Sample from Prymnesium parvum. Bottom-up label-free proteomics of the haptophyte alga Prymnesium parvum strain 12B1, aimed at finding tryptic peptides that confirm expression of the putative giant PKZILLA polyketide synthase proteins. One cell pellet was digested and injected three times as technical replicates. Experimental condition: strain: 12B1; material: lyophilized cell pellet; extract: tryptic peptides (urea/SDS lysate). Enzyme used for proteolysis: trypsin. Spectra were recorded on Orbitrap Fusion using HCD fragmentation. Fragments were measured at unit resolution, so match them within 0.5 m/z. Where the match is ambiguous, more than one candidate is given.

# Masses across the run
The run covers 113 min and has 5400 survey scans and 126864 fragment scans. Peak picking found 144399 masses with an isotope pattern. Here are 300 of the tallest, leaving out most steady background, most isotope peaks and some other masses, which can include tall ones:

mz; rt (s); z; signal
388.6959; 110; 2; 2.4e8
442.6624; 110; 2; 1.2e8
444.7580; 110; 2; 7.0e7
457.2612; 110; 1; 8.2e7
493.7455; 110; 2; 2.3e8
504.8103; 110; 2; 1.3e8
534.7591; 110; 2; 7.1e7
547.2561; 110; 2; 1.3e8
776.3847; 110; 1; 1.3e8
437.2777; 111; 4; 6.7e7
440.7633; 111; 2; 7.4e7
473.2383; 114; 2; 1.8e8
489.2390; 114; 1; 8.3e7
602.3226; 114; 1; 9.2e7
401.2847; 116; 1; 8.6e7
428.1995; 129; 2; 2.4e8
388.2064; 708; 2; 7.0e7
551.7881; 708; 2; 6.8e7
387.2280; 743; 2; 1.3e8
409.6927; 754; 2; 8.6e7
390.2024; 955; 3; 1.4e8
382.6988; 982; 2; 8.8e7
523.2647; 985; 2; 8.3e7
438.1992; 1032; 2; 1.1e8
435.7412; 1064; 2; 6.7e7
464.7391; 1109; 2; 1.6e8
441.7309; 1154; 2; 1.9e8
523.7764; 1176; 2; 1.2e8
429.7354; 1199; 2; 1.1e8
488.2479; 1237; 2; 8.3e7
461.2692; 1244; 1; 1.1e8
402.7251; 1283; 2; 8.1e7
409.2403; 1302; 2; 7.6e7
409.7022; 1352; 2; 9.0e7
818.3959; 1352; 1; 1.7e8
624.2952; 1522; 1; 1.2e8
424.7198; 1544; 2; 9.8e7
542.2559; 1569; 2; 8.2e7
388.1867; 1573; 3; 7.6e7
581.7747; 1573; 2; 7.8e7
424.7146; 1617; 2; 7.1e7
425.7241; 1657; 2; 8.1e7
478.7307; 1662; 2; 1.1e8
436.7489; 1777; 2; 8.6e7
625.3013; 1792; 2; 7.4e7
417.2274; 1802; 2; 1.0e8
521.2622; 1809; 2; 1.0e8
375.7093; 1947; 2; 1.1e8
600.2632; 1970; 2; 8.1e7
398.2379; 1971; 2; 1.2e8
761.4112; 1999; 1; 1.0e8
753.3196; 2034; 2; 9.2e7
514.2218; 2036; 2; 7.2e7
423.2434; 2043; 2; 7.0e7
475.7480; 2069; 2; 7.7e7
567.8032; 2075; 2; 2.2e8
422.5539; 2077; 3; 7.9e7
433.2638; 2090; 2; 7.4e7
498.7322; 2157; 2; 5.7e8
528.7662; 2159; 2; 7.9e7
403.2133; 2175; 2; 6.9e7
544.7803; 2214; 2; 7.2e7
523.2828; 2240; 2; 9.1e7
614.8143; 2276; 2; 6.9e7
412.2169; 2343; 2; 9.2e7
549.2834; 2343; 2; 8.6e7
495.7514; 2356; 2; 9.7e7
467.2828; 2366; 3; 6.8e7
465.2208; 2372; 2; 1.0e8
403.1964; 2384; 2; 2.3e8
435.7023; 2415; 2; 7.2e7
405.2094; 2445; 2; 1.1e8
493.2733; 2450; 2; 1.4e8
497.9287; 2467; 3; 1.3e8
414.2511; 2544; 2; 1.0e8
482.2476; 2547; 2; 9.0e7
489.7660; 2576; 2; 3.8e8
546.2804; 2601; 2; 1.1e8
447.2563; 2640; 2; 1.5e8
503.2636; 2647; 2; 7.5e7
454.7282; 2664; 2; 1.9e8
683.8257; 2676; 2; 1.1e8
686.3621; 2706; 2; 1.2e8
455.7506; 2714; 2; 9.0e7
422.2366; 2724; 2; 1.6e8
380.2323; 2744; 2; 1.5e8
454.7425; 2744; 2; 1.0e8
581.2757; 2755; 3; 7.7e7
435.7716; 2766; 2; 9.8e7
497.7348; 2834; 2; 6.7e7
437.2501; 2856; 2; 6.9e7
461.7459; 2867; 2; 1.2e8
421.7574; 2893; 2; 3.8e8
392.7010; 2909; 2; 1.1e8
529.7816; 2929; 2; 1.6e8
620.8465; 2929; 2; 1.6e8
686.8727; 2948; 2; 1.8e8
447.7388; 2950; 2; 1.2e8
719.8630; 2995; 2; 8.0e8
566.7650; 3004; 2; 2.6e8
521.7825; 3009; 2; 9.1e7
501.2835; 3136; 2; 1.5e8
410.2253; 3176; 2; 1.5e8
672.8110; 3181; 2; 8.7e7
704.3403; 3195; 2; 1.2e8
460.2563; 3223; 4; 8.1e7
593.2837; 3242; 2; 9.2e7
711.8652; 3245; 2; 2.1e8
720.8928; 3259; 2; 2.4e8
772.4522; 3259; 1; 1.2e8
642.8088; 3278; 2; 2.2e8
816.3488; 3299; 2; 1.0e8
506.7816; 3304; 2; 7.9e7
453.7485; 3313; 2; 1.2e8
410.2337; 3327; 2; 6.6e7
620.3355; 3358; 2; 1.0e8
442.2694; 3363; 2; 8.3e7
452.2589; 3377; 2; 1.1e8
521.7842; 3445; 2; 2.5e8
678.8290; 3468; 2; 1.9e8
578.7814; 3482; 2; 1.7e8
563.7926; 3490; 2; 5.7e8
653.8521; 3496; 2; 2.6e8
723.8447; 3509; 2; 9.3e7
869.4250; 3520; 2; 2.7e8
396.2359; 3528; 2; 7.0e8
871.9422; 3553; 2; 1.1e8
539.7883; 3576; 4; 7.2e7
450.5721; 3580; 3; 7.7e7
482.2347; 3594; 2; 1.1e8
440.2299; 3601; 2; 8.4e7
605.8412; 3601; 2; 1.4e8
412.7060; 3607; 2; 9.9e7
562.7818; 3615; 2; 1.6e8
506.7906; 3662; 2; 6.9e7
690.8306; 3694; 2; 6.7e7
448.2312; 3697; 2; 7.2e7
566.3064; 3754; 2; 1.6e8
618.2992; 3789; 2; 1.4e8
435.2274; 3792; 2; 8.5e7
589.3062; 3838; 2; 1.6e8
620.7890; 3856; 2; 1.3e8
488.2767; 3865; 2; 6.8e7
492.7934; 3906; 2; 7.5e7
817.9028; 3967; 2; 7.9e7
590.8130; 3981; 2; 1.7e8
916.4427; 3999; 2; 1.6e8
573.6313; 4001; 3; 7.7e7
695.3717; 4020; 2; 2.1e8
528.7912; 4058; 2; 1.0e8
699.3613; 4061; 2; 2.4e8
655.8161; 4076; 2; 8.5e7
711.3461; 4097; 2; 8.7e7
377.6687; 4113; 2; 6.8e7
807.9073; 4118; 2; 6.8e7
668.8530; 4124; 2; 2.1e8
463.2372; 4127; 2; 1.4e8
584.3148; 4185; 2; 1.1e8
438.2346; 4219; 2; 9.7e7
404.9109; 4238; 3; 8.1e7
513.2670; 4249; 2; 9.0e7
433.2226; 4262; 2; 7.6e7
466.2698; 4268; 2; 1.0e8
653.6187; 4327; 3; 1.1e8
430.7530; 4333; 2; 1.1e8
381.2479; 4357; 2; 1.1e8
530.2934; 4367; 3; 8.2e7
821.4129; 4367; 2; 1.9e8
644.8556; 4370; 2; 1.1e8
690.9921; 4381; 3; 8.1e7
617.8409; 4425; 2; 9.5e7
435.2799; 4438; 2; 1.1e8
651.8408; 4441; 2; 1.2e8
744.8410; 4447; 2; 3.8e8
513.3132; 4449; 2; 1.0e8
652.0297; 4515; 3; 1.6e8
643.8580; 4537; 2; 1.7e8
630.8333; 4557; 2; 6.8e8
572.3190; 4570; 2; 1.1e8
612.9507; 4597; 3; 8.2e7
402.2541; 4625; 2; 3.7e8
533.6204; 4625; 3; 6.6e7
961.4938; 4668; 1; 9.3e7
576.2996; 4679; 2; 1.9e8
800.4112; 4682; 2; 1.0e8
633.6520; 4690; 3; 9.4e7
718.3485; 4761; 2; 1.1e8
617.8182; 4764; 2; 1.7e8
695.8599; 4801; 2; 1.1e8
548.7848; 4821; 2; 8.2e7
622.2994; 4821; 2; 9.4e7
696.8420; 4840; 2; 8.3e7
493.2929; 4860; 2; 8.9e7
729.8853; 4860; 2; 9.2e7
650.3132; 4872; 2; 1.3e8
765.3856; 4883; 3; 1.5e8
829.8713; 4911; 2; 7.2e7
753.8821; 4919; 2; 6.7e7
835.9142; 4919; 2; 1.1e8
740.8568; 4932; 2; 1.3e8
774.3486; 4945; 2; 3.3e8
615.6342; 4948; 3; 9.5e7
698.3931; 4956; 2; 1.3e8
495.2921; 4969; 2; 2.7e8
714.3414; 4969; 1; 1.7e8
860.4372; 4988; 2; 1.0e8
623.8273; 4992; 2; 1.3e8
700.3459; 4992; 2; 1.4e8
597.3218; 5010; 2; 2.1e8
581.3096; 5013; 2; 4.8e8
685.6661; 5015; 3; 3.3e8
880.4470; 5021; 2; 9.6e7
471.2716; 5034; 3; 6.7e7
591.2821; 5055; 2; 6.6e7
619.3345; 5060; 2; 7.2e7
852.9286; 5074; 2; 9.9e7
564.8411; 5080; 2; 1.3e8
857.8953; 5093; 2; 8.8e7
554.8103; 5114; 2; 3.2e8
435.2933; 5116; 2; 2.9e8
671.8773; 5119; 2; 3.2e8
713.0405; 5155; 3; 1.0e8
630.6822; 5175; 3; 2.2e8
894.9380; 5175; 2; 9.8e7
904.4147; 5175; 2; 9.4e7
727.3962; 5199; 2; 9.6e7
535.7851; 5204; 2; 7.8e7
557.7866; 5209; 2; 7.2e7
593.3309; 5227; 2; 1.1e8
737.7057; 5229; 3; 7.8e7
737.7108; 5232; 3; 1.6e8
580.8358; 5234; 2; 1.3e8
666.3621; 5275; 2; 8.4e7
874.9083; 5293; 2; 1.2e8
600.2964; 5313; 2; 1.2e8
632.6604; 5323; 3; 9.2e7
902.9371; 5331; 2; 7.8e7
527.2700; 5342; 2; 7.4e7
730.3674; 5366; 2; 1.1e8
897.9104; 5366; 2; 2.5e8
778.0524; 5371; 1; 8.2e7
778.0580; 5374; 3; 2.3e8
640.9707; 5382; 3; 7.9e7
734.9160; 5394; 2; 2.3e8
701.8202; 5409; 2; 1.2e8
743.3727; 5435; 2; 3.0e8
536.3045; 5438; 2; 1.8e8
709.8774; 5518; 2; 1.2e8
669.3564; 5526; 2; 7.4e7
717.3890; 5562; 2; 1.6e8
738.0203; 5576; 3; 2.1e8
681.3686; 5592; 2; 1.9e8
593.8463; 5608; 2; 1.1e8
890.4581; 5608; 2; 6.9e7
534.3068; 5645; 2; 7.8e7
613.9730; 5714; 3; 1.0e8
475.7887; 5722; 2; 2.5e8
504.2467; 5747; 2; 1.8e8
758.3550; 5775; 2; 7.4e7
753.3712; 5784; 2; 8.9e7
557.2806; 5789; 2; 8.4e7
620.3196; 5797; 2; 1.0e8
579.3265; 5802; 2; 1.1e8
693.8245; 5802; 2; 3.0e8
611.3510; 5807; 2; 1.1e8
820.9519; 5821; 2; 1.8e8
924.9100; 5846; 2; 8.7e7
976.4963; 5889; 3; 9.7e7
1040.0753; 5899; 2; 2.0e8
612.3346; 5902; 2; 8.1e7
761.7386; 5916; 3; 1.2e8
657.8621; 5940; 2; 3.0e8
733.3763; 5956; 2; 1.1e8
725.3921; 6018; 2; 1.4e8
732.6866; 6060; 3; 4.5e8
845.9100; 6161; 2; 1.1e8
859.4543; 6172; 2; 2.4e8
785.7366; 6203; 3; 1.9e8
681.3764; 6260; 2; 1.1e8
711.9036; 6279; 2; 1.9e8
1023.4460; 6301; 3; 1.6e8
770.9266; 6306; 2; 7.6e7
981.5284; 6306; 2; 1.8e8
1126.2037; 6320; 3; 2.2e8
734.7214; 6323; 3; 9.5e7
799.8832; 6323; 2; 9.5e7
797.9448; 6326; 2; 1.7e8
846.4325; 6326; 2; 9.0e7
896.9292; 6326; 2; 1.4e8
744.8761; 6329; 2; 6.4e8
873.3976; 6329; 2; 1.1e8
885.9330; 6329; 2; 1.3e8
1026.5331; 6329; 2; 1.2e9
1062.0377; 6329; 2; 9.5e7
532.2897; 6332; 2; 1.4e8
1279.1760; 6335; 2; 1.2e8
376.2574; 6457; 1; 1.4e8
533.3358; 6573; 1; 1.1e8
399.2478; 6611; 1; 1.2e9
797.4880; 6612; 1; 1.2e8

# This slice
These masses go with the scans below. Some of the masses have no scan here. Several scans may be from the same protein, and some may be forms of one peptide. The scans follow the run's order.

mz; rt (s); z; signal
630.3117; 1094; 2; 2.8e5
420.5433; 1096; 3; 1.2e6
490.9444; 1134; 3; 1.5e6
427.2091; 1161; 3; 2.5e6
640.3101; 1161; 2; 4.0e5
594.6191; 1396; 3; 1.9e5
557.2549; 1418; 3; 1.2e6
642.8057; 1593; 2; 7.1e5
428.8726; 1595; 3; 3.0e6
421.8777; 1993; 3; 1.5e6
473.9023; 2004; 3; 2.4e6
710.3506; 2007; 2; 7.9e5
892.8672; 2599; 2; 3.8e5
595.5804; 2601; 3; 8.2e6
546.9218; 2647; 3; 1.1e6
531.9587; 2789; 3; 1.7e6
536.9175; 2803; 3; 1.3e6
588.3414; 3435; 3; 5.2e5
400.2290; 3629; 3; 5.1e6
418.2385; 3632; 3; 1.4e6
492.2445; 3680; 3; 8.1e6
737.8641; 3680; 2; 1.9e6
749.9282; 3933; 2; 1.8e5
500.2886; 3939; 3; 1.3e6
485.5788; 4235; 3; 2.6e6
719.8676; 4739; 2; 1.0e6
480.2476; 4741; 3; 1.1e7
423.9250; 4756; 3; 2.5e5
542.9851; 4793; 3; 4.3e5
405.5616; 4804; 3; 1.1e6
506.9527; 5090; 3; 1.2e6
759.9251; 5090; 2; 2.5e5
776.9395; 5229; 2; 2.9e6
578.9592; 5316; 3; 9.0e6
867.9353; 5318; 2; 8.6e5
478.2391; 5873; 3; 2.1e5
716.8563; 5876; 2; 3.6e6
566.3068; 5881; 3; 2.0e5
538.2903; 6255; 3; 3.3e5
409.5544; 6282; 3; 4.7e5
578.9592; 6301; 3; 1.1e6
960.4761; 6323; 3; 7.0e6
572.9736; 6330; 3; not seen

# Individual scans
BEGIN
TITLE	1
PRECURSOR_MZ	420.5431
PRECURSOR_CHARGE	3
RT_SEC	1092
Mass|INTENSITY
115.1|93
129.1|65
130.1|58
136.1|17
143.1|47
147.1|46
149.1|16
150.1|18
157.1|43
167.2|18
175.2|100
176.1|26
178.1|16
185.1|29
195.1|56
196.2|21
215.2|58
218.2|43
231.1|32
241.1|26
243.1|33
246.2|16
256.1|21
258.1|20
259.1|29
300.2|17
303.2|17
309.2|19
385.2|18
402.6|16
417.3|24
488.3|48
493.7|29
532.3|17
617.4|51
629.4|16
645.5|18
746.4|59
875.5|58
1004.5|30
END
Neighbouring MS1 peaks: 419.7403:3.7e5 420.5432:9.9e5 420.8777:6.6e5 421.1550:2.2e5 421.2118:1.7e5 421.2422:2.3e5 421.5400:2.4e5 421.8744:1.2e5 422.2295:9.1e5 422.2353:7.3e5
Best match: AALEEEEANKR - confident
From: Adenylate kinase (AB1Y20_007253, A0AB34IX09)
Peak annotations: [(175.2, "y1"), (115.1, "a2"), (746.4, "y6"), (875.5, "y7"), (617.4, "y5"), (488.3, "y4"), (143.1, "b2"), (157.1, "y1-18"), (1004.5, "y8"), (417.3, "y3"), (256.1, "b3"), (258.1, "b5^2"), (309.2, "y5^2"), (385.2, "b4"), (300.2, "y5-18^2"), (303.2, "y2")]

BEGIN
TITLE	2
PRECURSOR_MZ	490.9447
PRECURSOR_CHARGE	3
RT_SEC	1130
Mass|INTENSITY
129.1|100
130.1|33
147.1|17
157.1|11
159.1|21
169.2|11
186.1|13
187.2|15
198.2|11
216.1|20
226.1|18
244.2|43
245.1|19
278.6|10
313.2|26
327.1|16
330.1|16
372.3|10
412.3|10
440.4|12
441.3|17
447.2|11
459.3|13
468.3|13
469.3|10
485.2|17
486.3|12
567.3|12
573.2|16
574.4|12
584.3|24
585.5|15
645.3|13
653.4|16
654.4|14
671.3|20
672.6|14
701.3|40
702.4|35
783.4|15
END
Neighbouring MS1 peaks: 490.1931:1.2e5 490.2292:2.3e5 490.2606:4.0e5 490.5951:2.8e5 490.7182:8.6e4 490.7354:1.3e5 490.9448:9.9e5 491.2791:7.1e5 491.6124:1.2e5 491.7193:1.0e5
Best match: KIENVSVGANSKPK - confident
From: Peptidyl-prolyl cis-trans isomerase (AB1Y20_003751, A0AB34J645)
Peak annotations: [(129.1, "y1-18"), (244.2, "y2"), (701.3, "y7"), (584.3, "b5"), (671.3, "b6"), (226.1, "y2-18"), (147.1, "y1"), (485.2, "b4"), (573.2, "y5"), (783.4, "y8-17"), (186.1, "b3^2"), (459.3, "y4"), (567.3, "b5-17"), (372.3, "y3")]

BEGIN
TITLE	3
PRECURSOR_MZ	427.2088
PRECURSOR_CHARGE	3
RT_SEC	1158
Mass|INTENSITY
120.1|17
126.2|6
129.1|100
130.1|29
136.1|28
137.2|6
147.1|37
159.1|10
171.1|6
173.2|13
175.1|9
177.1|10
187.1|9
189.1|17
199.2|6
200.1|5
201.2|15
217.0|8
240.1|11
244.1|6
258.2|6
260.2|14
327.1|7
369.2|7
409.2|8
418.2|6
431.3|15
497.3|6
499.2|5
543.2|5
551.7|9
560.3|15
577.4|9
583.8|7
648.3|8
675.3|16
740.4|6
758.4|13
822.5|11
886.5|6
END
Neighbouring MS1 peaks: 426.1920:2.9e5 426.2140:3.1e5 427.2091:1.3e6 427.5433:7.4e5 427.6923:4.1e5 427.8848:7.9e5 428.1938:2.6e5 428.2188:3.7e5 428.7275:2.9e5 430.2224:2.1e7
Best match: LSEKM(ox)DEGNLK - confident
From: Chloroplast light harvesting protein (AB1Y20_023209, A0AB34JGA7)
Peak annotations: [(129.1, "y1-18"), (147.1, "y1"), (675.3, "y6"), (431.3, "y4"), (560.3, "y5"), (201.2, "b2"), (260.2, "y2"), (173.2, "a2"), (822.5, "y7"), (583.8, "y10^2")]

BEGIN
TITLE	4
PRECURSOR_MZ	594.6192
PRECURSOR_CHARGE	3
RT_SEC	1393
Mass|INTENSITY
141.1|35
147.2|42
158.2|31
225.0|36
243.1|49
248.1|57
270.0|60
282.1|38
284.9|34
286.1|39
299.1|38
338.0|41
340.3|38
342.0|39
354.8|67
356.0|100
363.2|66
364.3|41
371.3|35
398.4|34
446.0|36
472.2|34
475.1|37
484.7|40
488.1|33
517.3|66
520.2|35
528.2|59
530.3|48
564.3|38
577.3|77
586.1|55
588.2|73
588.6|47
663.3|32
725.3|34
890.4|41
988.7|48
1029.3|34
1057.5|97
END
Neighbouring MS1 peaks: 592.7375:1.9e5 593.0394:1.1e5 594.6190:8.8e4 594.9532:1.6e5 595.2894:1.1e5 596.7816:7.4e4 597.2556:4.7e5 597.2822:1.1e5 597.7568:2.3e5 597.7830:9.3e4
Best match: ERPAESSASAAHAAAAER - probable
From: U3 small nucleolar RNA-associated protein 18 homolog (AB1Y20_016777, A0AB34ICW1)
Peak annotations: [(1057.5, "b11"), (588.2, "y6"), (517.3, "y5"), (588.6, "precursor-18^3"), (286.1, "b2"), (725.3, "y7")]

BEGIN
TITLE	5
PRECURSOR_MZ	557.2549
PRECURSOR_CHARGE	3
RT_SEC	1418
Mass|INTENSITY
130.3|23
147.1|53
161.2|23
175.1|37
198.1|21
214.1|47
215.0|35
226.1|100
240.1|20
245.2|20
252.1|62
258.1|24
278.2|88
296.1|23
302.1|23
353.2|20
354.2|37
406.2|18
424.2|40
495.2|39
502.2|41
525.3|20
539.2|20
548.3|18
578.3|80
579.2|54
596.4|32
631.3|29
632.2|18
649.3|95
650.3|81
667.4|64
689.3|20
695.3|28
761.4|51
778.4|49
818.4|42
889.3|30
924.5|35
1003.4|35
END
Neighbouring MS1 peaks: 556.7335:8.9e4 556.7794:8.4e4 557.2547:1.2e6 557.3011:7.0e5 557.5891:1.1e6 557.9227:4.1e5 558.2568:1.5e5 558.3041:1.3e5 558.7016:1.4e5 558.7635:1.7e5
Best match: NHTAATAPQQAGEDMK - confident
From: EF-hand domain-containing protein (AB1Y20_002541, A0AB34JC44)
Peak annotations: [(649.3, "b7-18"), (278.2, "y2"), (650.3, "y6"), (578.3, "b6-18"), (667.4, "b7"), (252.1, "b2"), (579.2, "y5"), (147.1, "y1"), (778.4, "y7"), (502.2, "y9^2"), (424.2, "b4"), (495.2, "b5"), (1003.4, "y9"), (596.4, "b6"), (353.2, "b3"), (406.2, "b4-18")]

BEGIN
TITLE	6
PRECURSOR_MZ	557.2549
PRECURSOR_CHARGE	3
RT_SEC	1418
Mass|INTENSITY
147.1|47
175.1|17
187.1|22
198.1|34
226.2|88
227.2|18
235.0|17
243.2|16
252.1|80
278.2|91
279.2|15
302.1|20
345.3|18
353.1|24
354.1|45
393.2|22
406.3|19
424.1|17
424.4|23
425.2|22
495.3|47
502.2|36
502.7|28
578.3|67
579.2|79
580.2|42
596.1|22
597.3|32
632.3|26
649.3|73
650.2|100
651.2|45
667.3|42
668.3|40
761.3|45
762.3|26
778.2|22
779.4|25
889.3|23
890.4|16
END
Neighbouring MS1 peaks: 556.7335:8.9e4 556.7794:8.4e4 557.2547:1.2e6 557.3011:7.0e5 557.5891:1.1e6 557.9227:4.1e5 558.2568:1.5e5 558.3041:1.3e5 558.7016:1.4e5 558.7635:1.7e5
Same precursor as scan 5 and at about the same time. Shared peaks include scan 5's b5, b6, b7, y1, y2, y5, y6 and y9^2.
Best match: NHTAATAPQQAGEDMK - confident
From: EF-hand domain-containing protein (AB1Y20_002541, A0AB34JC44)
Peak annotations: [(650.2, "y6"), (278.2, "y2"), (252.1, "b2"), (579.2, "y5"), (649.3, "b7-18"), (578.3, "b6-18"), (147.1, "y1"), (495.3, "b5"), (651.2, "y6 M+1"), (667.3, "b7"), (502.2, "y9^2"), (632.3, "y6-18"), (353.1, "b3"), (778.2, "y7 or y15^2"), (596.1, "b6"), (393.2, "y3"), (424.1, "b4"), (235.0, "b2-17")]

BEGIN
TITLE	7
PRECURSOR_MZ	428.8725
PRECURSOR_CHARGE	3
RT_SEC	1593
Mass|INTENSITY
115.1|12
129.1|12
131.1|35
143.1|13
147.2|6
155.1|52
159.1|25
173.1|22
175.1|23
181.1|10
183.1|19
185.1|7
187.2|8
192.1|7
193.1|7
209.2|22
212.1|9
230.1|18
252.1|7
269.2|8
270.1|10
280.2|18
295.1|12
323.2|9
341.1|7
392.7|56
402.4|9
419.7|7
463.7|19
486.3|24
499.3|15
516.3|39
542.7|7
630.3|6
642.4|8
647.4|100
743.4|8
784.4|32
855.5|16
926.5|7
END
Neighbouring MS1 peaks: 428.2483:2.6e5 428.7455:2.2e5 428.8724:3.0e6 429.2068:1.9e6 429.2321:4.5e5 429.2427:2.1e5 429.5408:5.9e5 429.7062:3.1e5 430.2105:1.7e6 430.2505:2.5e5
Best match: EASAAAHMNNLR - confident
From: Major facilitator superfamily (MFS) profile domain-containing protein (AB1Y20_015882, A0AB34K1R0)
Peak annotations: [(647.4, "y5"), (392.7, "y6^2"), (516.3, "y4"), (784.4, "y6"), (175.1, "y1"), (173.1, "a2"), (463.7, "y8^2"), (183.1, "b2-18"), (855.5, "y7"), (270.1, "b3-18"), (402.4, "y3"), (542.7, "y10^2"), (926.5, "y8"), (341.1, "b4-18"), (630.3, "y5-17")]

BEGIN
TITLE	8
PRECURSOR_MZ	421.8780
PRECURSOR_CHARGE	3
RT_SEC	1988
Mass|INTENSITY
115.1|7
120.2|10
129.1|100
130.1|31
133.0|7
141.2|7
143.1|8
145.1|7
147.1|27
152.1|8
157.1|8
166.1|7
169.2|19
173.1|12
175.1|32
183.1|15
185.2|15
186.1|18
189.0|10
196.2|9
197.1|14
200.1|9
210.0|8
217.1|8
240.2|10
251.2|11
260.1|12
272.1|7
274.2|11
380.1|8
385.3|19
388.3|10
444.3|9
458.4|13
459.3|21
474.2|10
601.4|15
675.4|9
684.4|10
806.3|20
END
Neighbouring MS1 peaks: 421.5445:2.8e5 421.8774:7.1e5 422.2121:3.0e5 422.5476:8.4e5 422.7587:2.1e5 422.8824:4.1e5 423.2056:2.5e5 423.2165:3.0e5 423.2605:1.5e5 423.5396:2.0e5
Compared with scan 3, the neutral mass is about 15.99 Da lighter. Recurring here: scan 3's y1, y2 and y6. Shifted by that mass: that scan's y7 to 806.3.
Best match: LSEKMDEGNLK - likely; alternatively EAEKMAKEEAK - unlikely
From: Chloroplast light harvesting protein (AB1Y20_023209, A0AB34JGA7), if the peptide is right
Peak annotations under the best match: [(129.1, "y1-18"), (147.1, "y1"), (806.3, "y7"), (183.1, "b2-18"), (458.4, "b4"), (173.1, "a2"), (260.1, "y2"), (675.4, "y6")]

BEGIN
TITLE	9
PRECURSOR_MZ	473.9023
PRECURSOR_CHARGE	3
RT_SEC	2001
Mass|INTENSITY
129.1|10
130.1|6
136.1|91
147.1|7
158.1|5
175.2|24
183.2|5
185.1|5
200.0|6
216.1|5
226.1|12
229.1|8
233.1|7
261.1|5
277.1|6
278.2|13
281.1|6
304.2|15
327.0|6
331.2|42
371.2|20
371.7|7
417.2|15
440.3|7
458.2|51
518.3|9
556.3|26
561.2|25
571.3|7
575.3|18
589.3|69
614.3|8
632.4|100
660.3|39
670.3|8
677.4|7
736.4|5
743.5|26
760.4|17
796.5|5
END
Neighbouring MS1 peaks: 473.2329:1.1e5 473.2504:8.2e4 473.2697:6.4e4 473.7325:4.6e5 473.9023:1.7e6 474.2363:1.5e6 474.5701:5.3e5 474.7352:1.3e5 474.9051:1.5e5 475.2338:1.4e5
Best match: RVDSMAQGGTLER - confident
From: Uncharacterized protein (AB1Y20_002715, A0AB34JBS3)
Peak annotations: [(632.4, "y6 or y12^2"), (589.3, "b5"), (458.2, "b4"), (660.3, "b6"), (561.2, "a5"), (175.2, "y1"), (371.2, "b3"), (575.3, "y5"), (760.4, "y7"), (304.2, "y2"), (417.2, "y3"), (129.1, "a1"), (518.3, "y4"), (614.3, "b12-18^2 or y6-18"), (440.3, "b4-18"), (371.7, "y7-18^2"), (571.3, "b5-18"), (158.1, "y1-17")]

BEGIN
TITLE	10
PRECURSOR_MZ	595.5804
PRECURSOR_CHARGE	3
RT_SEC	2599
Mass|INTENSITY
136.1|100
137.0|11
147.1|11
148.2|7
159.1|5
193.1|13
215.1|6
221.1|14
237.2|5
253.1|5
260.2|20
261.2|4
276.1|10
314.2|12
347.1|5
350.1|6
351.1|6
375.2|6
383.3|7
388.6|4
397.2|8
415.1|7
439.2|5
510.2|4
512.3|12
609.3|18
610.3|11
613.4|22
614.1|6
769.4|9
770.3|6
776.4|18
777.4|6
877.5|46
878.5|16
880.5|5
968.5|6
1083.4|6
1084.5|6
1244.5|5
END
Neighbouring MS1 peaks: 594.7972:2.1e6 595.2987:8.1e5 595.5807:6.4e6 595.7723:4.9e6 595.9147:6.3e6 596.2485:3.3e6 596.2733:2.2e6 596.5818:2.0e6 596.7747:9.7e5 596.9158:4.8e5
Best match: YGTGYC(cam)DAQC(cam)PHDLK - confident
From: cellulose 1,4-beta-cellobiosidase (non-reducing end) (AB1Y20_002303, A0AB34JAQ8)
Peak annotations: [(136.1, "immonium Y"), (613.4, "y10-18^2"), (260.2, "y2"), (609.3, "y5"), (221.1, "b2"), (193.1, "a2"), (512.3, "y4"), (147.1, "y1"), (769.4, "y6"), (415.1, "y10^3"), (1083.4, "y9"), (770.3, "y6 M+1"), (968.5, "y8"), (375.2, "y3"), (880.5, "y7-17")]

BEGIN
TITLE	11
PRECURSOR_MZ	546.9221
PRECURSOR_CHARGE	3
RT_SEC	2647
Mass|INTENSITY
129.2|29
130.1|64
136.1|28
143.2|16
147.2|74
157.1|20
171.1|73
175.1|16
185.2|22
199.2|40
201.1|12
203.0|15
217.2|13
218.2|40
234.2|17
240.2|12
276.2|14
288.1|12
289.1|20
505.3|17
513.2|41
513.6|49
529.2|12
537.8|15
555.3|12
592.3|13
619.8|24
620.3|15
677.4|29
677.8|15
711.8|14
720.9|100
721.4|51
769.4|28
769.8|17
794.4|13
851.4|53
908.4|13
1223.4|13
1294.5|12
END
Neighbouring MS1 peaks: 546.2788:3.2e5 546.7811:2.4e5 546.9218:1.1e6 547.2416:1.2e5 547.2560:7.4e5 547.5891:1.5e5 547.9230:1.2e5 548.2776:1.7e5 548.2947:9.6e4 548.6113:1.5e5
Best match: TPSDEYRDGISEAAK - confident
From: Ribosome assembly factor mrt4 (AB1Y20_014241, A0AB34IH36)
Peak annotations: [(720.9, "y13^2"), (147.2, "y1"), (171.1, "a2"), (130.1, "y1-17"), (513.6, "y14^3"), (218.2, "y2"), (199.2, "b2"), (129.2, "y1-18"), (677.4, "y12^2"), (769.4, "y14^2"), (136.1, "immonium Y"), (619.8, "y11^2"), (289.1, "y3"), (505.3, "y5"), (711.8, "b13^2 or y13-18^2"), (555.3, "y10^2"), (201.1, "y2-17 or b4^2")]

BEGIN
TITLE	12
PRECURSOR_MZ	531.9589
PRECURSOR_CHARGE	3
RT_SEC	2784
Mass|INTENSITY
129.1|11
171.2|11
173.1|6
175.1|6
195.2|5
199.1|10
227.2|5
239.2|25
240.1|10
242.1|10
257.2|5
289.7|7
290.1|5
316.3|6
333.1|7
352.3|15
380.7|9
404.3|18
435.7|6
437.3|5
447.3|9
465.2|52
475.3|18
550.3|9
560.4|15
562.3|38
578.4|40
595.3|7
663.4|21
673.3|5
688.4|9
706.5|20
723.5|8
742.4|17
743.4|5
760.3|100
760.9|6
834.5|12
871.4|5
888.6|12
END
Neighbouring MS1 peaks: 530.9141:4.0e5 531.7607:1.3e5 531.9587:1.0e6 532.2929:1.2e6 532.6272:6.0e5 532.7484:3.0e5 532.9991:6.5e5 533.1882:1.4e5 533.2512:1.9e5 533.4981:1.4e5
Best match: HTILLQQPTSAAASR - confident
From: Enhancer of rudimentary homolog (AB1Y20_021440, A0AB34JKL2)
Peak annotations: [(760.3, "y8"), (465.2, "b4"), (578.4, "b5"), (562.3, "y6"), (239.2, "b2"), (663.4, "y7"), (706.5, "b6"), (475.3, "y5"), (404.3, "y4"), (560.4, "b10^2 or b5-18"), (352.3, "b3"), (888.6, "y9"), (834.5, "b7"), (380.7, "y8^2"), (447.3, "b4-18"), (688.4, "b6-18"), (333.1, "y3"), (289.7, "b5^2"), (175.1, "y1"), (316.3, "y3-17"), (435.7, "y9-18^2")]

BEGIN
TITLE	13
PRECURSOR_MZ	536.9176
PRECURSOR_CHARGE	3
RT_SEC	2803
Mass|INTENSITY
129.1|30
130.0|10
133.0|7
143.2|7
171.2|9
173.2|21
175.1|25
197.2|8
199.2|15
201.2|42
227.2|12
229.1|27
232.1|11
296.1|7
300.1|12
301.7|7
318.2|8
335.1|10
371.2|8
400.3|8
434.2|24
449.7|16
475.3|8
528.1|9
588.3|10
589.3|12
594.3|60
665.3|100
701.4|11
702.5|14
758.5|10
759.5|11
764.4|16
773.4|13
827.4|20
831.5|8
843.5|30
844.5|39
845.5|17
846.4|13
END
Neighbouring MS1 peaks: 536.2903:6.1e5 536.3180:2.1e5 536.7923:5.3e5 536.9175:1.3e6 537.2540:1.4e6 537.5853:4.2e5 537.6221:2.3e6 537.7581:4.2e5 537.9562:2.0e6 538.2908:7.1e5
Best match: ADKDSIGGTVAC(cam)VC(cam)R - probable
From: Chorismate synthase (AB1Y20_021024, A0AB34JKC2)
Peak annotations: [(665.3, "y5"), (594.3, "y4"), (175.1, "y1"), (434.2, "y3"), (827.4, "b9-18"), (764.4, "y6"), (588.3, "b12^2"), (335.1, "y2"), (475.3, "y13^3")]

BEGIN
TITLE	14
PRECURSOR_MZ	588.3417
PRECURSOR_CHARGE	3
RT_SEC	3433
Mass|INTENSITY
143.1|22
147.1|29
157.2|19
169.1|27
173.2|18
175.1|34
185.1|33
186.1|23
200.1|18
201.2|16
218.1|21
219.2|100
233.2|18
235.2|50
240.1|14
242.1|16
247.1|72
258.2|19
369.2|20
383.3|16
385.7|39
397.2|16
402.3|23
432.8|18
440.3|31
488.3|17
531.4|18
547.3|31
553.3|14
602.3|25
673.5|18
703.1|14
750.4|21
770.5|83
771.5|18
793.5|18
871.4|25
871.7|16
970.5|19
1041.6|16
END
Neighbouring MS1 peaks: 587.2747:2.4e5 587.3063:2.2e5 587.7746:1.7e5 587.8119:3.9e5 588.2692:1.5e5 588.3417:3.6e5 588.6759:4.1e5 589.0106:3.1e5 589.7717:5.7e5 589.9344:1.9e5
Best match: VFIKPHAVTPAAEALAK - confident
From: Nucleoside-diphosphate kinase (AB1Y20_013853, A0AB34IGK2)
Peak annotations: [(219.2, "a2"), (770.5, "y8"), (247.1, "b2"), (385.7, "y8^2"), (147.1, "y1"), (602.3, "y6"), (871.4, "y9"), (402.3, "y4"), (218.1, "y2"), (970.5, "y10"), (531.4, "y5"), (200.1, "y2-18"), (673.5, "y7"), (771.5, "y8 M+1"), (793.5, "b7"), (488.3, "b4"), (397.2, "b7^2"), (1041.6, "y11")]

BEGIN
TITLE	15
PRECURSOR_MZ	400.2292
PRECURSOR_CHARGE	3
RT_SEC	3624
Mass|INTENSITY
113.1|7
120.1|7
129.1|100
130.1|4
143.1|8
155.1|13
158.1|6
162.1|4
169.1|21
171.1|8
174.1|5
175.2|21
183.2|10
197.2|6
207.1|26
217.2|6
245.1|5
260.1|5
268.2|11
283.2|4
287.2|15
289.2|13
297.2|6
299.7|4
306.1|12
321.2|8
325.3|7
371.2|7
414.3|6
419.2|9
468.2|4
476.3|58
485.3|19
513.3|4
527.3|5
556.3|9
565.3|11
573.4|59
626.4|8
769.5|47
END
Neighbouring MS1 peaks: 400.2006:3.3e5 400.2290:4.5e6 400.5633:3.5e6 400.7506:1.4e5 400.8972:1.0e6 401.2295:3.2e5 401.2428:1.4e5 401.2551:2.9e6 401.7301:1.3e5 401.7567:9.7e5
Best match: LGMKPVPGIMR - confident
From: NAC-A/B domain-containing protein (AB1Y20_015259, A0AB34JX86)
Peak annotations: [(573.4, "y5"), (476.3, "y4"), (769.5, "y7"), (175.2, "y1"), (287.2, "y5^2"), (289.2, "y2-17"), (306.1, "y2"), (556.3, "y5-17"), (419.2, "y3"), (143.1, "a2"), (626.4, "b6"), (171.1, "b2"), (158.1, "y1-17"), (527.3, "b5")]

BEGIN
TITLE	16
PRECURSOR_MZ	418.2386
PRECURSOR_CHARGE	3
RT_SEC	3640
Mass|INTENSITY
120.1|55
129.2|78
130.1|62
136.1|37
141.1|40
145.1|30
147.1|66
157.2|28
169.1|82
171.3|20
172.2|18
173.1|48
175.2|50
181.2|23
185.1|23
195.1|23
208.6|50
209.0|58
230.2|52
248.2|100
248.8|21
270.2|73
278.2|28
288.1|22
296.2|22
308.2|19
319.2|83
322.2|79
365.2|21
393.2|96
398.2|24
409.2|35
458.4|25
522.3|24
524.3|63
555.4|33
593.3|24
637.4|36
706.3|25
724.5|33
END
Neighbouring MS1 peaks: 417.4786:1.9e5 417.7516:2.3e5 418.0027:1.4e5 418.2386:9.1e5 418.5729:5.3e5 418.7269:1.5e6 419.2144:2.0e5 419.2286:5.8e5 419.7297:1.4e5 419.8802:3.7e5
Best match: LAHAMLSLPATK - confident
From: Chorismate synthase (AB1Y20_021024, A0AB34JKC2)
Peak annotations: [(248.2, "y2"), (393.2, "b4"), (319.2, "y3"), (322.2, "b3"), (147.1, "y1"), (524.3, "b5"), (637.4, "b6"), (724.5, "b7"), (157.2, "a2"), (185.1, "b2"), (365.2, "y7^2 or a4")]

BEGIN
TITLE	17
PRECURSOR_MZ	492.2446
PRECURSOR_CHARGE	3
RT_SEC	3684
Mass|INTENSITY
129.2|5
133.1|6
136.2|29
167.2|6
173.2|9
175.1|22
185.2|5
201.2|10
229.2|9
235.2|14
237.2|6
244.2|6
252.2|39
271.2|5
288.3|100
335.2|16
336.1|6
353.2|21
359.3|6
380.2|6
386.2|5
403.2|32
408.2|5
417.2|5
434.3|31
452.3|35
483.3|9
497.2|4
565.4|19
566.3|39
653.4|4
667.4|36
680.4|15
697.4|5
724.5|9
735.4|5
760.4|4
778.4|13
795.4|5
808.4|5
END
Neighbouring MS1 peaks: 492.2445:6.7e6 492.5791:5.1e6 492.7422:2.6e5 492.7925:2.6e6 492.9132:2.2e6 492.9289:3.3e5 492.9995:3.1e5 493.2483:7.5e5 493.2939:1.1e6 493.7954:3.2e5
Best match: NHTVLDQTYDLR - confident
From: glutathione transferase (AB1Y20_009985, A0AB34K642)
Peak annotations: [(288.3, "y2"), (566.3, "y4"), (252.2, "b2"), (667.4, "y5"), (452.3, "b4"), (403.2, "y3"), (434.3, "b4-18"), (136.2, "immonium Y"), (175.1, "y1"), (353.2, "b3"), (565.4, "b5"), (335.2, "b3-18"), (680.4, "b6"), (235.2, "b2-17"), (778.4, "y6-17"), (271.2, "y2-17"), (808.4, "b7"), (386.2, "y3-17"), (795.4, "y6")]

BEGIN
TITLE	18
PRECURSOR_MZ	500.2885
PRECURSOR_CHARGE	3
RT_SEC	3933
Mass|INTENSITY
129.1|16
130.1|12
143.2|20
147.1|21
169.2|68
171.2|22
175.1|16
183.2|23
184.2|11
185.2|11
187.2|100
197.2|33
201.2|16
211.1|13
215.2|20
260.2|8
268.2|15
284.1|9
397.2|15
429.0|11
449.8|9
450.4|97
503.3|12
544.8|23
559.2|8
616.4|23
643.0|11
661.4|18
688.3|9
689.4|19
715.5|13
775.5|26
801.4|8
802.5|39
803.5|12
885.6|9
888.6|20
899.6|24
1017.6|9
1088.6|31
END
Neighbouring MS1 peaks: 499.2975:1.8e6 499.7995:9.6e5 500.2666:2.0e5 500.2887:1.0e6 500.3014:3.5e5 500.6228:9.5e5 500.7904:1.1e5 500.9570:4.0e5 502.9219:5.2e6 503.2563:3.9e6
Best match: TLPVAELNGTSLKR - confident
From: enoyl-[acyl-carrier-protein] reductase (AB1Y20_017248, A0AB34JLX0)
Peak annotations: [(187.2, "a2"), (197.2, "b2-18"), (1088.6, "y10"), (775.5, "y7"), (544.8, "y10^2"), (888.6, "y8"), (215.2, "b2"), (661.4, "y6"), (175.1, "y1"), (503.3, "y4"), (643.0, "y12^2"), (429.0, "y12^3"), (284.1, "a3"), (1017.6, "y9")]

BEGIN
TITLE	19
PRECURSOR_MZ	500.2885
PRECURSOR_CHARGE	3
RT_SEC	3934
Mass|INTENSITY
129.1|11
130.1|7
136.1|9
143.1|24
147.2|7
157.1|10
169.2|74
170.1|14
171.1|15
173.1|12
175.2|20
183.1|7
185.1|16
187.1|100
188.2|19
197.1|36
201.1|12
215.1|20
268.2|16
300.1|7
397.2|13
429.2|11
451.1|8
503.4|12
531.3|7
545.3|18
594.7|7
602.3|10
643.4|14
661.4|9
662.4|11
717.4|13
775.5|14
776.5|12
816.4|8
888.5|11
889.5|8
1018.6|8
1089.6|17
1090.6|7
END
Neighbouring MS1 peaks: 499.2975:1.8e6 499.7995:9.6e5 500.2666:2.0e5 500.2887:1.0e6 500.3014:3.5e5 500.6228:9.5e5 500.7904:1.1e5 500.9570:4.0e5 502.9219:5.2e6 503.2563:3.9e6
The same precursor as scan 18 and at about the same time. The peaks in common include scan 18's b2, y1, y4, y6, y7, y8, y10^2 and y12^3.
Best match: TLPVAELNGTSLKR - confident
From: enoyl-[acyl-carrier-protein] reductase (AB1Y20_017248, A0AB34JLX0)
Peak annotations: [(187.1, "a2"), (197.1, "b2-18"), (175.2, "y1"), (215.1, "b2"), (545.3, "y10^2"), (775.5, "y7"), (643.4, "y12^2 or y6-18"), (503.4, "y4"), (429.2, "y12^3"), (888.5, "y8"), (157.1, "y1-18"), (661.4, "y6"), (594.7, "y11^2")]

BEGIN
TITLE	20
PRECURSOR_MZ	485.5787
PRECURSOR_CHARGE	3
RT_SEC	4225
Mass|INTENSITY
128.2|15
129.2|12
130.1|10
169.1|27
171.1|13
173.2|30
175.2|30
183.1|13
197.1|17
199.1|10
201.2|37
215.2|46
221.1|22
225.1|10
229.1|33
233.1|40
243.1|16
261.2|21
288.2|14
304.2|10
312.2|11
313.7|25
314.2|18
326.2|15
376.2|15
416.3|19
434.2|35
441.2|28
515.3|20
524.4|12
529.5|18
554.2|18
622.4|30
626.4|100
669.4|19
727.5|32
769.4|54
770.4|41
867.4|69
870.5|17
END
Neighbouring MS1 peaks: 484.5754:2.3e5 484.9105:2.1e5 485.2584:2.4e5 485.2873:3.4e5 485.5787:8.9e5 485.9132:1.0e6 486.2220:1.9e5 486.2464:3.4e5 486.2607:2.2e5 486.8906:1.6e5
Best match: M(ox)LDLVPTDIHER - confident
From: Fructose-1,6-bisphosphatase, cytosolic (AB1Y20_002302, A0AB34JBB3)
Peak annotations: [(867.4, "y7"), (233.1, "a2"), (434.2, "y7^2"), (175.2, "y1"), (441.2, "y3"), (221.1, "y3^2"), (261.2, "b2"), (669.4, "y5"), (554.2, "y4"), (243.1, "b2-18"), (376.2, "b3"), (304.2, "y2")]

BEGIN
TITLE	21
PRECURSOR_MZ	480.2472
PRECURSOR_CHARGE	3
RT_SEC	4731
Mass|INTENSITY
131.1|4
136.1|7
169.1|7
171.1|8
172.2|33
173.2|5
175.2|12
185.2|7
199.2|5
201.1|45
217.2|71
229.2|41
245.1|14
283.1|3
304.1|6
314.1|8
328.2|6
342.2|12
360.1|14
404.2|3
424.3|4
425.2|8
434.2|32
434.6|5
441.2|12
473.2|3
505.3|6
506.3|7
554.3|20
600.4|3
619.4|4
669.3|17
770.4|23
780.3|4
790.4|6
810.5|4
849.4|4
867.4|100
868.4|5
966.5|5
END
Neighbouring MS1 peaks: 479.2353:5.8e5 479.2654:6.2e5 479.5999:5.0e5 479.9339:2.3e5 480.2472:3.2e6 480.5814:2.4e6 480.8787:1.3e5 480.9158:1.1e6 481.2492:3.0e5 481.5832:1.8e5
Against scan 20, this peptide measures about 15.99 Da lighter. Recurring here: that scan's y1, y2, y3, y4, y7 and y7^2. Shifted by that mass: scan 20's b2 to 245.1, b3 to 360.1.
Best match: MLDLVPTDIHER - confident
From: Fructose-1,6-bisphosphatase, cytosolic (AB1Y20_002302, A0AB34JBB3)
Peak annotations: [(867.4, "y7"), (217.2, "a2"), (434.2, "y7^2"), (770.4, "y6 or b7"), (554.3, "y4"), (669.3, "y5 or b6"), (245.1, "b2"), (360.1, "b3"), (175.2, "y1"), (441.2, "y3"), (342.2, "b3-18"), (425.2, "y7-18^2"), (304.1, "y2"), (966.5, "y8"), (868.4, "y7 M+1"), (424.3, "y3-17"), (849.4, "y7-18"), (473.2, "b4")]

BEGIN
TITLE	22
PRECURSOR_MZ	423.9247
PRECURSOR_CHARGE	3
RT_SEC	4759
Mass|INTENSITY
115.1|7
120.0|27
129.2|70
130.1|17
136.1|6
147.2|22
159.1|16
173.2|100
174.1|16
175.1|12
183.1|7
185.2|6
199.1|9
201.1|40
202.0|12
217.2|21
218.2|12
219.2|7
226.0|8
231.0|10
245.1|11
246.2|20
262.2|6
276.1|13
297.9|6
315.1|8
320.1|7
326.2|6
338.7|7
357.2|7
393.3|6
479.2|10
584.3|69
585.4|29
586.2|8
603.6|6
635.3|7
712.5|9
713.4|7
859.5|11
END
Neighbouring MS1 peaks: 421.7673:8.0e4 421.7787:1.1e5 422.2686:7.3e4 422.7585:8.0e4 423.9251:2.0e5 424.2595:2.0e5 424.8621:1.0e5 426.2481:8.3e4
Best match: not identified

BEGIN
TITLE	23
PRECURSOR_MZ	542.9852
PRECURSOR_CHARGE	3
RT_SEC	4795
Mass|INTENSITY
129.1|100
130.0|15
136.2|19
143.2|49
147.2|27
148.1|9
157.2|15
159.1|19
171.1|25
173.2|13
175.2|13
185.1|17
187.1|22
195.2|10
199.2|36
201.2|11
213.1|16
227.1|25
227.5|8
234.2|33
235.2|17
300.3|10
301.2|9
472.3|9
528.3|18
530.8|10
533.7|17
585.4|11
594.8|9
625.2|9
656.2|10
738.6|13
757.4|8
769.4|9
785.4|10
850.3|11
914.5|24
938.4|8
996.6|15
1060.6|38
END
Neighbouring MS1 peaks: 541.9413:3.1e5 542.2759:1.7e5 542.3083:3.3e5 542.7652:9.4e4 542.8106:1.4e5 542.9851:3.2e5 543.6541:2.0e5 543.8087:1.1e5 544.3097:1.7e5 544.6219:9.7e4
Best match: LLVLKPLNM(ox)EALEK - confident
From: ABC transporter domain-containing protein (AB1Y20_017959, A0AB34JM39)
Peak annotations: [(129.1, "y1-18"), (1060.6, "y9"), (199.2, "a2"), (147.2, "y1"), (227.1, "b2"), (850.3, "y7"), (195.2, "y3^2"), (530.8, "y9^2"), (594.8, "y10^2"), (757.4, "y13^2")]

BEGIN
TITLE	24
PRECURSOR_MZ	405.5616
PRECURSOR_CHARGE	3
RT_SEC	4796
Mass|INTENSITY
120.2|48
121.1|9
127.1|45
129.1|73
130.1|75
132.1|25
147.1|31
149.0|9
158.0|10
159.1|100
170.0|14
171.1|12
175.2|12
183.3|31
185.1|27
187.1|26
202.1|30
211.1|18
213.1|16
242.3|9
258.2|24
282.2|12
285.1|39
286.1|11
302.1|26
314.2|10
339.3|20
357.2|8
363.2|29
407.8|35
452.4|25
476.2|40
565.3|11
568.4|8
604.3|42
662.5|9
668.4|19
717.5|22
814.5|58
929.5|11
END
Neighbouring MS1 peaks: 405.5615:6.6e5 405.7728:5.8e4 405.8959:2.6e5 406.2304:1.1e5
Best match: VWDPLKLSEK - confident
From: Chloroplast light harvesting protein (AB1Y20_023209, A0AB34JGA7)
Peak annotations: [(159.1, "immonium W"), (129.1, "y1-18"), (814.5, "y7"), (604.3, "y5"), (476.2, "y4"), (407.8, "y7^2"), (147.1, "y1"), (202.1, "y5^3"), (363.2, "y3"), (258.2, "a2 or y2-18"), (717.5, "y6"), (929.5, "y8")]

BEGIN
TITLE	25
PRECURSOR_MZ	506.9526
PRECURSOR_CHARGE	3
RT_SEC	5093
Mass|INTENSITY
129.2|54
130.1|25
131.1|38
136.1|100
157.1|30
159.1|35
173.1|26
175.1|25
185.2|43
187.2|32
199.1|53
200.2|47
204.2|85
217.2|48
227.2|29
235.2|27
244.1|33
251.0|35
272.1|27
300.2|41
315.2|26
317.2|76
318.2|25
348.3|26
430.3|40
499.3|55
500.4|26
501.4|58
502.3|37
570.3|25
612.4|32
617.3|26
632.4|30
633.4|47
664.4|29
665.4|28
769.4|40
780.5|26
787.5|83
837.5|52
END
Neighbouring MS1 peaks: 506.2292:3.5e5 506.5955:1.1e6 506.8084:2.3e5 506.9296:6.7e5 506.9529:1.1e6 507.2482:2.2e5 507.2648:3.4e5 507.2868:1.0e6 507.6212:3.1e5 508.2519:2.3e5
Best match: AKDALLAGDYALLGK - confident
From: Galactokinase (AB1Y20_021964, A0AB34JGH7)
Peak annotations: [(136.1, "immonium Y"), (204.2, "y2"), (317.2, "y3"), (501.4, "y5"), (499.3, "b5"), (129.2, "y1-18"), (430.3, "y4"), (159.1, "y3^2"), (612.4, "b6"), (664.4, "y6"), (315.2, "b3")]

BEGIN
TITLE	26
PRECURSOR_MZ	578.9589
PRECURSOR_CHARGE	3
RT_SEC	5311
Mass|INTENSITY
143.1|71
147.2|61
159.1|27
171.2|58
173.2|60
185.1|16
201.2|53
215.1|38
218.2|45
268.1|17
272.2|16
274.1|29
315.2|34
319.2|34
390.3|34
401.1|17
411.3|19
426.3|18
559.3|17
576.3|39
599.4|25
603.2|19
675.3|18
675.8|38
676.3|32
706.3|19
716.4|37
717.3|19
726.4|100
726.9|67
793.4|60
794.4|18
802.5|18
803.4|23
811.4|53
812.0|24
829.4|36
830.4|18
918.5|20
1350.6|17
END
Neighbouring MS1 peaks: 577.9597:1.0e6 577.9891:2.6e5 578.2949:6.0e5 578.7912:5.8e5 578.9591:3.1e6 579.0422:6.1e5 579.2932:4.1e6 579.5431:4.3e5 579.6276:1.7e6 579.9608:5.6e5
Best match: LGITGDEMDKVWATAK - confident
From: Nucleoside-diphosphate kinase (AB1Y20_013853, A0AB34IGK2)
Peak annotations: [(726.4, "y13^2"), (143.1, "a2"), (147.2, "y1"), (171.2, "b2"), (201.2, "y2-17"), (811.4, "y15^2"), (218.2, "y2"), (576.3, "y5"), (675.8, "y12^2"), (319.2, "y3"), (390.3, "y4"), (159.1, "immonium W"), (803.4, "y7"), (918.5, "y8"), (675.3, "y6"), (802.5, "y15-18^2"), (1350.6, "y12"), (559.3, "y5-17")]

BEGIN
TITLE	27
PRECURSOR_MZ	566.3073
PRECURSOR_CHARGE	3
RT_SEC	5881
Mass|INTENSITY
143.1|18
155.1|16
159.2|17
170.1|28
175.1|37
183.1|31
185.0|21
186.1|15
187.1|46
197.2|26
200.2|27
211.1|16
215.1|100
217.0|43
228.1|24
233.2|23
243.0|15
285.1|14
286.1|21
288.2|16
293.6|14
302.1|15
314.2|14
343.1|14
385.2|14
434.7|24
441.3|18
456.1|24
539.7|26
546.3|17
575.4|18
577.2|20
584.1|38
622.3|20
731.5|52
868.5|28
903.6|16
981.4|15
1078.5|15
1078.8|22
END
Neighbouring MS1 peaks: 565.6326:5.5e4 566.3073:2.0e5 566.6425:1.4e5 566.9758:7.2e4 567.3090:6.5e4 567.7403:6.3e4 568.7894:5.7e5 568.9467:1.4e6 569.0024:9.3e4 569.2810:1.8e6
Best match: ELFSAAPLHFGAPLAR - confident
From: DEUBAD domain-containing protein (AB1Y20_005898, A0AB34J330)
Peak annotations: [(215.1, "a2"), (731.5, "y7"), (584.1, "y6"), (175.1, "y1"), (868.5, "y8"), (539.7, "y10^2"), (456.1, "y4"), (228.1, "y2-18"), (434.7, "y8^2"), (1078.8, "y10"), (575.4, "y11^2"), (981.4, "y9"), (243.0, "b2")]

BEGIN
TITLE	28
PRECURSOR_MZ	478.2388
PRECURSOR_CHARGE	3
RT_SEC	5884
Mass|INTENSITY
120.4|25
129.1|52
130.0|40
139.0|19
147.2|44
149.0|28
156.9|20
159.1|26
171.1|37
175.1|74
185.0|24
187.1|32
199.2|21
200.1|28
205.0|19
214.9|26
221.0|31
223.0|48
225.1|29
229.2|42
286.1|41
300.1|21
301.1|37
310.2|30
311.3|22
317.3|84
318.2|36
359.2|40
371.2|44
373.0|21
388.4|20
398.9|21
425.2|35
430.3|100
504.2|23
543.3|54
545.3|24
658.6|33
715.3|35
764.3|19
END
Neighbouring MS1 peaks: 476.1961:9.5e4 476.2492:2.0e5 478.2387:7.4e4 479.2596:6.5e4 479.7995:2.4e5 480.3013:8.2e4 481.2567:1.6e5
Best match: AGEDMTIGDLIAAR - confident
From: Major facilitator superfamily (MFS) profile domain-containing protein (AB1Y20_015882, A0AB34K1R0)
Peak annotations: [(430.3, "y4"), (317.3, "y3"), (175.1, "y1"), (543.3, "y5"), (129.1, "b2"), (715.3, "y7"), (658.6, "y6"), (159.1, "y3^2"), (504.2, "b5"), (300.1, "y3-17"), (373.0, "b4"), (388.4, "b8^2")]

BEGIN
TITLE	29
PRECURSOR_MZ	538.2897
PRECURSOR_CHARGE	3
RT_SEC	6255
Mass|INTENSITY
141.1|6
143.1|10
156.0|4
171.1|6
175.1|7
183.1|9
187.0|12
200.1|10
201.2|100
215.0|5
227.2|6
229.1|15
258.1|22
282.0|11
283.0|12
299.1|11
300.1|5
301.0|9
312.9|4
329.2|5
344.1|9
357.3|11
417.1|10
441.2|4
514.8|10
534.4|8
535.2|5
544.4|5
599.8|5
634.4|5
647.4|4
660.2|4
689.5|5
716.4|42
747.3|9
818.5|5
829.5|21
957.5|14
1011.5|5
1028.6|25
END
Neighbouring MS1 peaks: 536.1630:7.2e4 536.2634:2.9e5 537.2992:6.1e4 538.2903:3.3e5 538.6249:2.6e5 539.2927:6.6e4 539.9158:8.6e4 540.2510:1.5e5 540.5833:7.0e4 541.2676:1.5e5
Best match: DLDAAVAQLGDALGKR - confident
From: Uncharacterized protein (AB1Y20_015871, A0AB34K264)
Peak annotations: [(201.2, "a2"), (716.4, "y7"), (1028.6, "y10"), (829.5, "y8"), (229.1, "b2"), (957.5, "y9"), (514.8, "y10^2"), (344.1, "b3"), (175.1, "y1"), (599.8, "y12^2"), (544.4, "y5")]

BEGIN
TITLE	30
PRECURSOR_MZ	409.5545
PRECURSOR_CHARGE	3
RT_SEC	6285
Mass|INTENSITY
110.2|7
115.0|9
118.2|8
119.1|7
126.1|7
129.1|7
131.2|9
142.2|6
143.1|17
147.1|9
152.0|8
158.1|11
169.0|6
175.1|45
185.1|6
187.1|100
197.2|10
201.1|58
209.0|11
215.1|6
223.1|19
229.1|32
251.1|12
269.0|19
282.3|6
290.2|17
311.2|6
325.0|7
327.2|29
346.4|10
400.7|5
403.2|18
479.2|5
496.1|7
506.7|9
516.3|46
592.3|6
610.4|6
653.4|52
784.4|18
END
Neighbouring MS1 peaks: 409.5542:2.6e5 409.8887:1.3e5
Best match: TLDLMHLLDR - confident
From: ABC transporter domain-containing protein (AB1Y20_017959, A0AB34JM39)
Peak annotations: [(187.1, "a2"), (653.4, "y5"), (516.3, "y4"), (175.1, "y1"), (327.2, "y5^2"), (403.2, "y3"), (784.4, "y6"), (290.2, "y2"), (158.1, "y1-17"), (197.2, "b2-18"), (506.7, "y8^2"), (110.2, "immonium H"), (215.1, "b2")]

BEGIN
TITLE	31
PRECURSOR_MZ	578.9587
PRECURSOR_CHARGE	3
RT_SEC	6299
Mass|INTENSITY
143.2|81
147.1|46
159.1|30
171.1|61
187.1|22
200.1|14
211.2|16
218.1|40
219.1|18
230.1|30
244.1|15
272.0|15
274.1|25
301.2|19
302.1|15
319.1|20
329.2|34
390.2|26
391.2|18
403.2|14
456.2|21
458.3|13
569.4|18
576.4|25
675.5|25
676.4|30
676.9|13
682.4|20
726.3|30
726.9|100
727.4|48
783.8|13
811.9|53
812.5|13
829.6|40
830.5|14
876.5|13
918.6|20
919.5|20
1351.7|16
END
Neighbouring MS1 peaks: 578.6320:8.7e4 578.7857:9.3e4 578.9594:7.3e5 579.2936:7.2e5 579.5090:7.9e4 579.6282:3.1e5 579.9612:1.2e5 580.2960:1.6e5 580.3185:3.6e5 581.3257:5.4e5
Same precursor as scan 26, but 16 min later. Recurring here: that scan's y2, y3, y4, y5, y6, y8, y13^2 and y15^2.
Best match: LGITGDEMDKVWATAK - confident
From: Nucleoside-diphosphate kinase (AB1Y20_013853, A0AB34IGK2)
Peak annotations: [(143.2, "a2"), (171.1, "b2"), (811.9, "y15^2"), (147.1, "y1"), (218.1, "y2"), (726.3, "y13^2"), (159.1, "immonium W"), (390.2, "y4"), (675.5, "y6"), (576.4, "y5"), (319.1, "y3"), (918.6, "y8"), (200.1, "y2-18")]

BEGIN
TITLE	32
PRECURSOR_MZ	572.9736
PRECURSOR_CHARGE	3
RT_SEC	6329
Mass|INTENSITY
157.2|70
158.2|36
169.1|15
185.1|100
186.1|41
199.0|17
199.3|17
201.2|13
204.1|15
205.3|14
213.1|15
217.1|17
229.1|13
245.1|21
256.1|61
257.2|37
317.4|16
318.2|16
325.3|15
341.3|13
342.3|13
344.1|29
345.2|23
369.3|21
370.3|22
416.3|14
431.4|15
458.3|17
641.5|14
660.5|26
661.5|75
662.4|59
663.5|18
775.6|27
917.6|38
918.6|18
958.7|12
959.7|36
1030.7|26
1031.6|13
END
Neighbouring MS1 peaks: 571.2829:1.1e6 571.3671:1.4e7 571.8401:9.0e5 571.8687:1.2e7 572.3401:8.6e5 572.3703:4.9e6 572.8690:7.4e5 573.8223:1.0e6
Best match: LSFAEIAAASDPIAAAAK - possible
From: Chloroplast light harvesting protein (AB1Y20_023209, A0AB34JGA7), if the peptide is right
Peak annotations: [(661.5, "b6"), (431.4, "y5"), (641.5, "y7"), (201.2, "b2")]

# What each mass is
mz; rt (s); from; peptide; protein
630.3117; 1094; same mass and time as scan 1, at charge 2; AALEEEEANKR; Adenylate kinase (A0AB34IX09)
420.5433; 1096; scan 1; AALEEEEANKR; Adenylate kinase (A0AB34IX09)
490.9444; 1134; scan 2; KIENVSVGANSKPK; Peptidyl-prolyl cis-trans isomerase (A0AB34J645)
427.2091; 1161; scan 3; LSEKM(ox)DEGNLK; Chloroplast light harvesting protein (A0AB34JGA7)
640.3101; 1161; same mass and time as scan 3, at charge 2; LSEKM(ox)DEGNLK; Chloroplast light harvesting protein (A0AB34JGA7)
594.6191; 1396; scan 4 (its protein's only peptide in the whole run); ERPAESSASAAHAAAAER; U3 small nucleolar RNA-associated protein 18 homolog (A0AB34ICW1) (rests on one peptide)
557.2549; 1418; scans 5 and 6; NHTAATAPQQAGEDMK; EF-hand domain-containing protein (A0AB34JC44)
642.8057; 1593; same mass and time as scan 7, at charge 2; EASAAAHMNNLR; Major facilitator superfamily (MFS) profile domain-containing protein (A0AB34K1R0)
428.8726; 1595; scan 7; EASAAAHMNNLR; Major facilitator superfamily (MFS) profile domain-containing protein (A0AB34K1R0)
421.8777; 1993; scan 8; LSEKMDEGNLK (uncertain); Chloroplast light harvesting protein (A0AB34JGA7), if the peptide is right
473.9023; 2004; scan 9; RVDSMAQGGTLER; Uncharacterized protein (A0AB34JBS3)
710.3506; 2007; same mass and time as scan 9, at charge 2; RVDSMAQGGTLER; Uncharacterized protein (A0AB34JBS3)
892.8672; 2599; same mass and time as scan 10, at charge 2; YGTGYC(cam)DAQC(cam)PHDLK; cellulose 1,4-beta-cellobiosidase (non-reducing end) (A0AB34JAQ8)
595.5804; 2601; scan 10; YGTGYC(cam)DAQC(cam)PHDLK; cellulose 1,4-beta-cellobiosidase (non-reducing end) (A0AB34JAQ8)
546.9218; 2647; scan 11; TPSDEYRDGISEAAK; Ribosome assembly factor mrt4 (A0AB34IH36)
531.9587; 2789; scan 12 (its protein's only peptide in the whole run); HTILLQQPTSAAASR; Enhancer of rudimentary homolog (A0AB34JKL2) (rests on one peptide)
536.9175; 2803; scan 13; ADKDSIGGTVAC(cam)VC(cam)R; Chorismate synthase (A0AB34JKC2)
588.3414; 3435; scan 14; VFIKPHAVTPAAEALAK; Nucleoside-diphosphate kinase (A0AB34IGK2)
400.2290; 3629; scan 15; LGMKPVPGIMR; NAC-A/B domain-containing protein (A0AB34JX86)
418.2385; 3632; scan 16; LAHAMLSLPATK; Chorismate synthase (A0AB34JKC2)
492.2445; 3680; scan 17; NHTVLDQTYDLR; glutathione transferase (A0AB34K642)
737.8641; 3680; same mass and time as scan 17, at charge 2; NHTVLDQTYDLR; glutathione transferase (A0AB34K642)
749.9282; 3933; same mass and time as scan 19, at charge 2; TLPVAELNGTSLKR; enoyl-[acyl-carrier-protein] reductase (A0AB34JLX0)
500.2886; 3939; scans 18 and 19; TLPVAELNGTSLKR; enoyl-[acyl-carrier-protein] reductase (A0AB34JLX0)
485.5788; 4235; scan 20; M(ox)LDLVPTDIHER; Fructose-1,6-bisphosphatase, cytosolic (A0AB34JBB3)
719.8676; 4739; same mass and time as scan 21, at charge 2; MLDLVPTDIHER; Fructose-1,6-bisphosphatase, cytosolic (A0AB34JBB3)
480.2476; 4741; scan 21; MLDLVPTDIHER; Fructose-1,6-bisphosphatase, cytosolic (A0AB34JBB3)
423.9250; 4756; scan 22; unknown; -
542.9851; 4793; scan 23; LLVLKPLNM(ox)EALEK; ABC transporter domain-containing protein (A0AB34JM39)
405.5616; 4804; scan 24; VWDPLKLSEK; Chloroplast light harvesting protein (A0AB34JGA7)
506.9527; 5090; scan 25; AKDALLAGDYALLGK; Galactokinase (A0AB34JGH7)
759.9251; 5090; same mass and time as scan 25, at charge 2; AKDALLAGDYALLGK; Galactokinase (A0AB34JGH7)
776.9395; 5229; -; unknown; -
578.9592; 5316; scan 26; LGITGDEMDKVWATAK; Nucleoside-diphosphate kinase (A0AB34IGK2)
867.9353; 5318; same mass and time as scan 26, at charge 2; LGITGDEMDKVWATAK; Nucleoside-diphosphate kinase (A0AB34IGK2)
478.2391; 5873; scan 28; AGEDMTIGDLIAAR; Major facilitator superfamily (MFS) profile domain-containing protein (A0AB34K1R0)
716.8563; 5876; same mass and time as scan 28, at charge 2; AGEDMTIGDLIAAR; Major facilitator superfamily (MFS) profile domain-containing protein (A0AB34K1R0)
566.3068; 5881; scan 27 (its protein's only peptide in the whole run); ELFSAAPLHFGAPLAR; DEUBAD domain-containing protein (A0AB34J330) (rests on one peptide)
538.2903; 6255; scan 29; DLDAAVAQLGDALGKR; Uncharacterized protein (A0AB34K264)
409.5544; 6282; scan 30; TLDLMHLLDR; ABC transporter domain-containing protein (A0AB34JM39)
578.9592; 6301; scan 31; LGITGDEMDKVWATAK; Nucleoside-diphosphate kinase (A0AB34IGK2)
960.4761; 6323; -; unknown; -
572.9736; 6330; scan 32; LSFAEIAAASDPIAAAAK (uncertain); Chloroplast light harvesting protein (A0AB34JGA7), if the peptide is right

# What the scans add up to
- Scans 3 and 24: 2 peptides of Chloroplast light harvesting protein (AB1Y20_023209, A0AB34JGA7). These scans cover residues 44-60 of its 197 residues. Scans 8 and 32 may belong here too.
- Scans 7 and 28: 2 peptides of Major facilitator superfamily (MFS) profile domain-containing protein (AB1Y20_015882, A0AB34K1R0). These scans cover residues 234-245 and 255-268 of its 476 residues.
- Scans 13 and 16: 2 peptides of Chorismate synthase (AB1Y20_021024, A0AB34JKC2). These scans cover residues 294-308 and 326-337 of its 493 residues.
- Scans 14, 26 and 31: 2 peptides of Nucleoside-diphosphate kinase (AB1Y20_013853, A0AB34IGK2). These scans cover residues 241-257 and 340-355 of its 413 residues.
- Scans 23 and 30: 2 peptides of ABC transporter domain-containing protein (AB1Y20_017959, A0AB34JM39). These scans cover residues 215-224 and 503-516 of its 680 residues.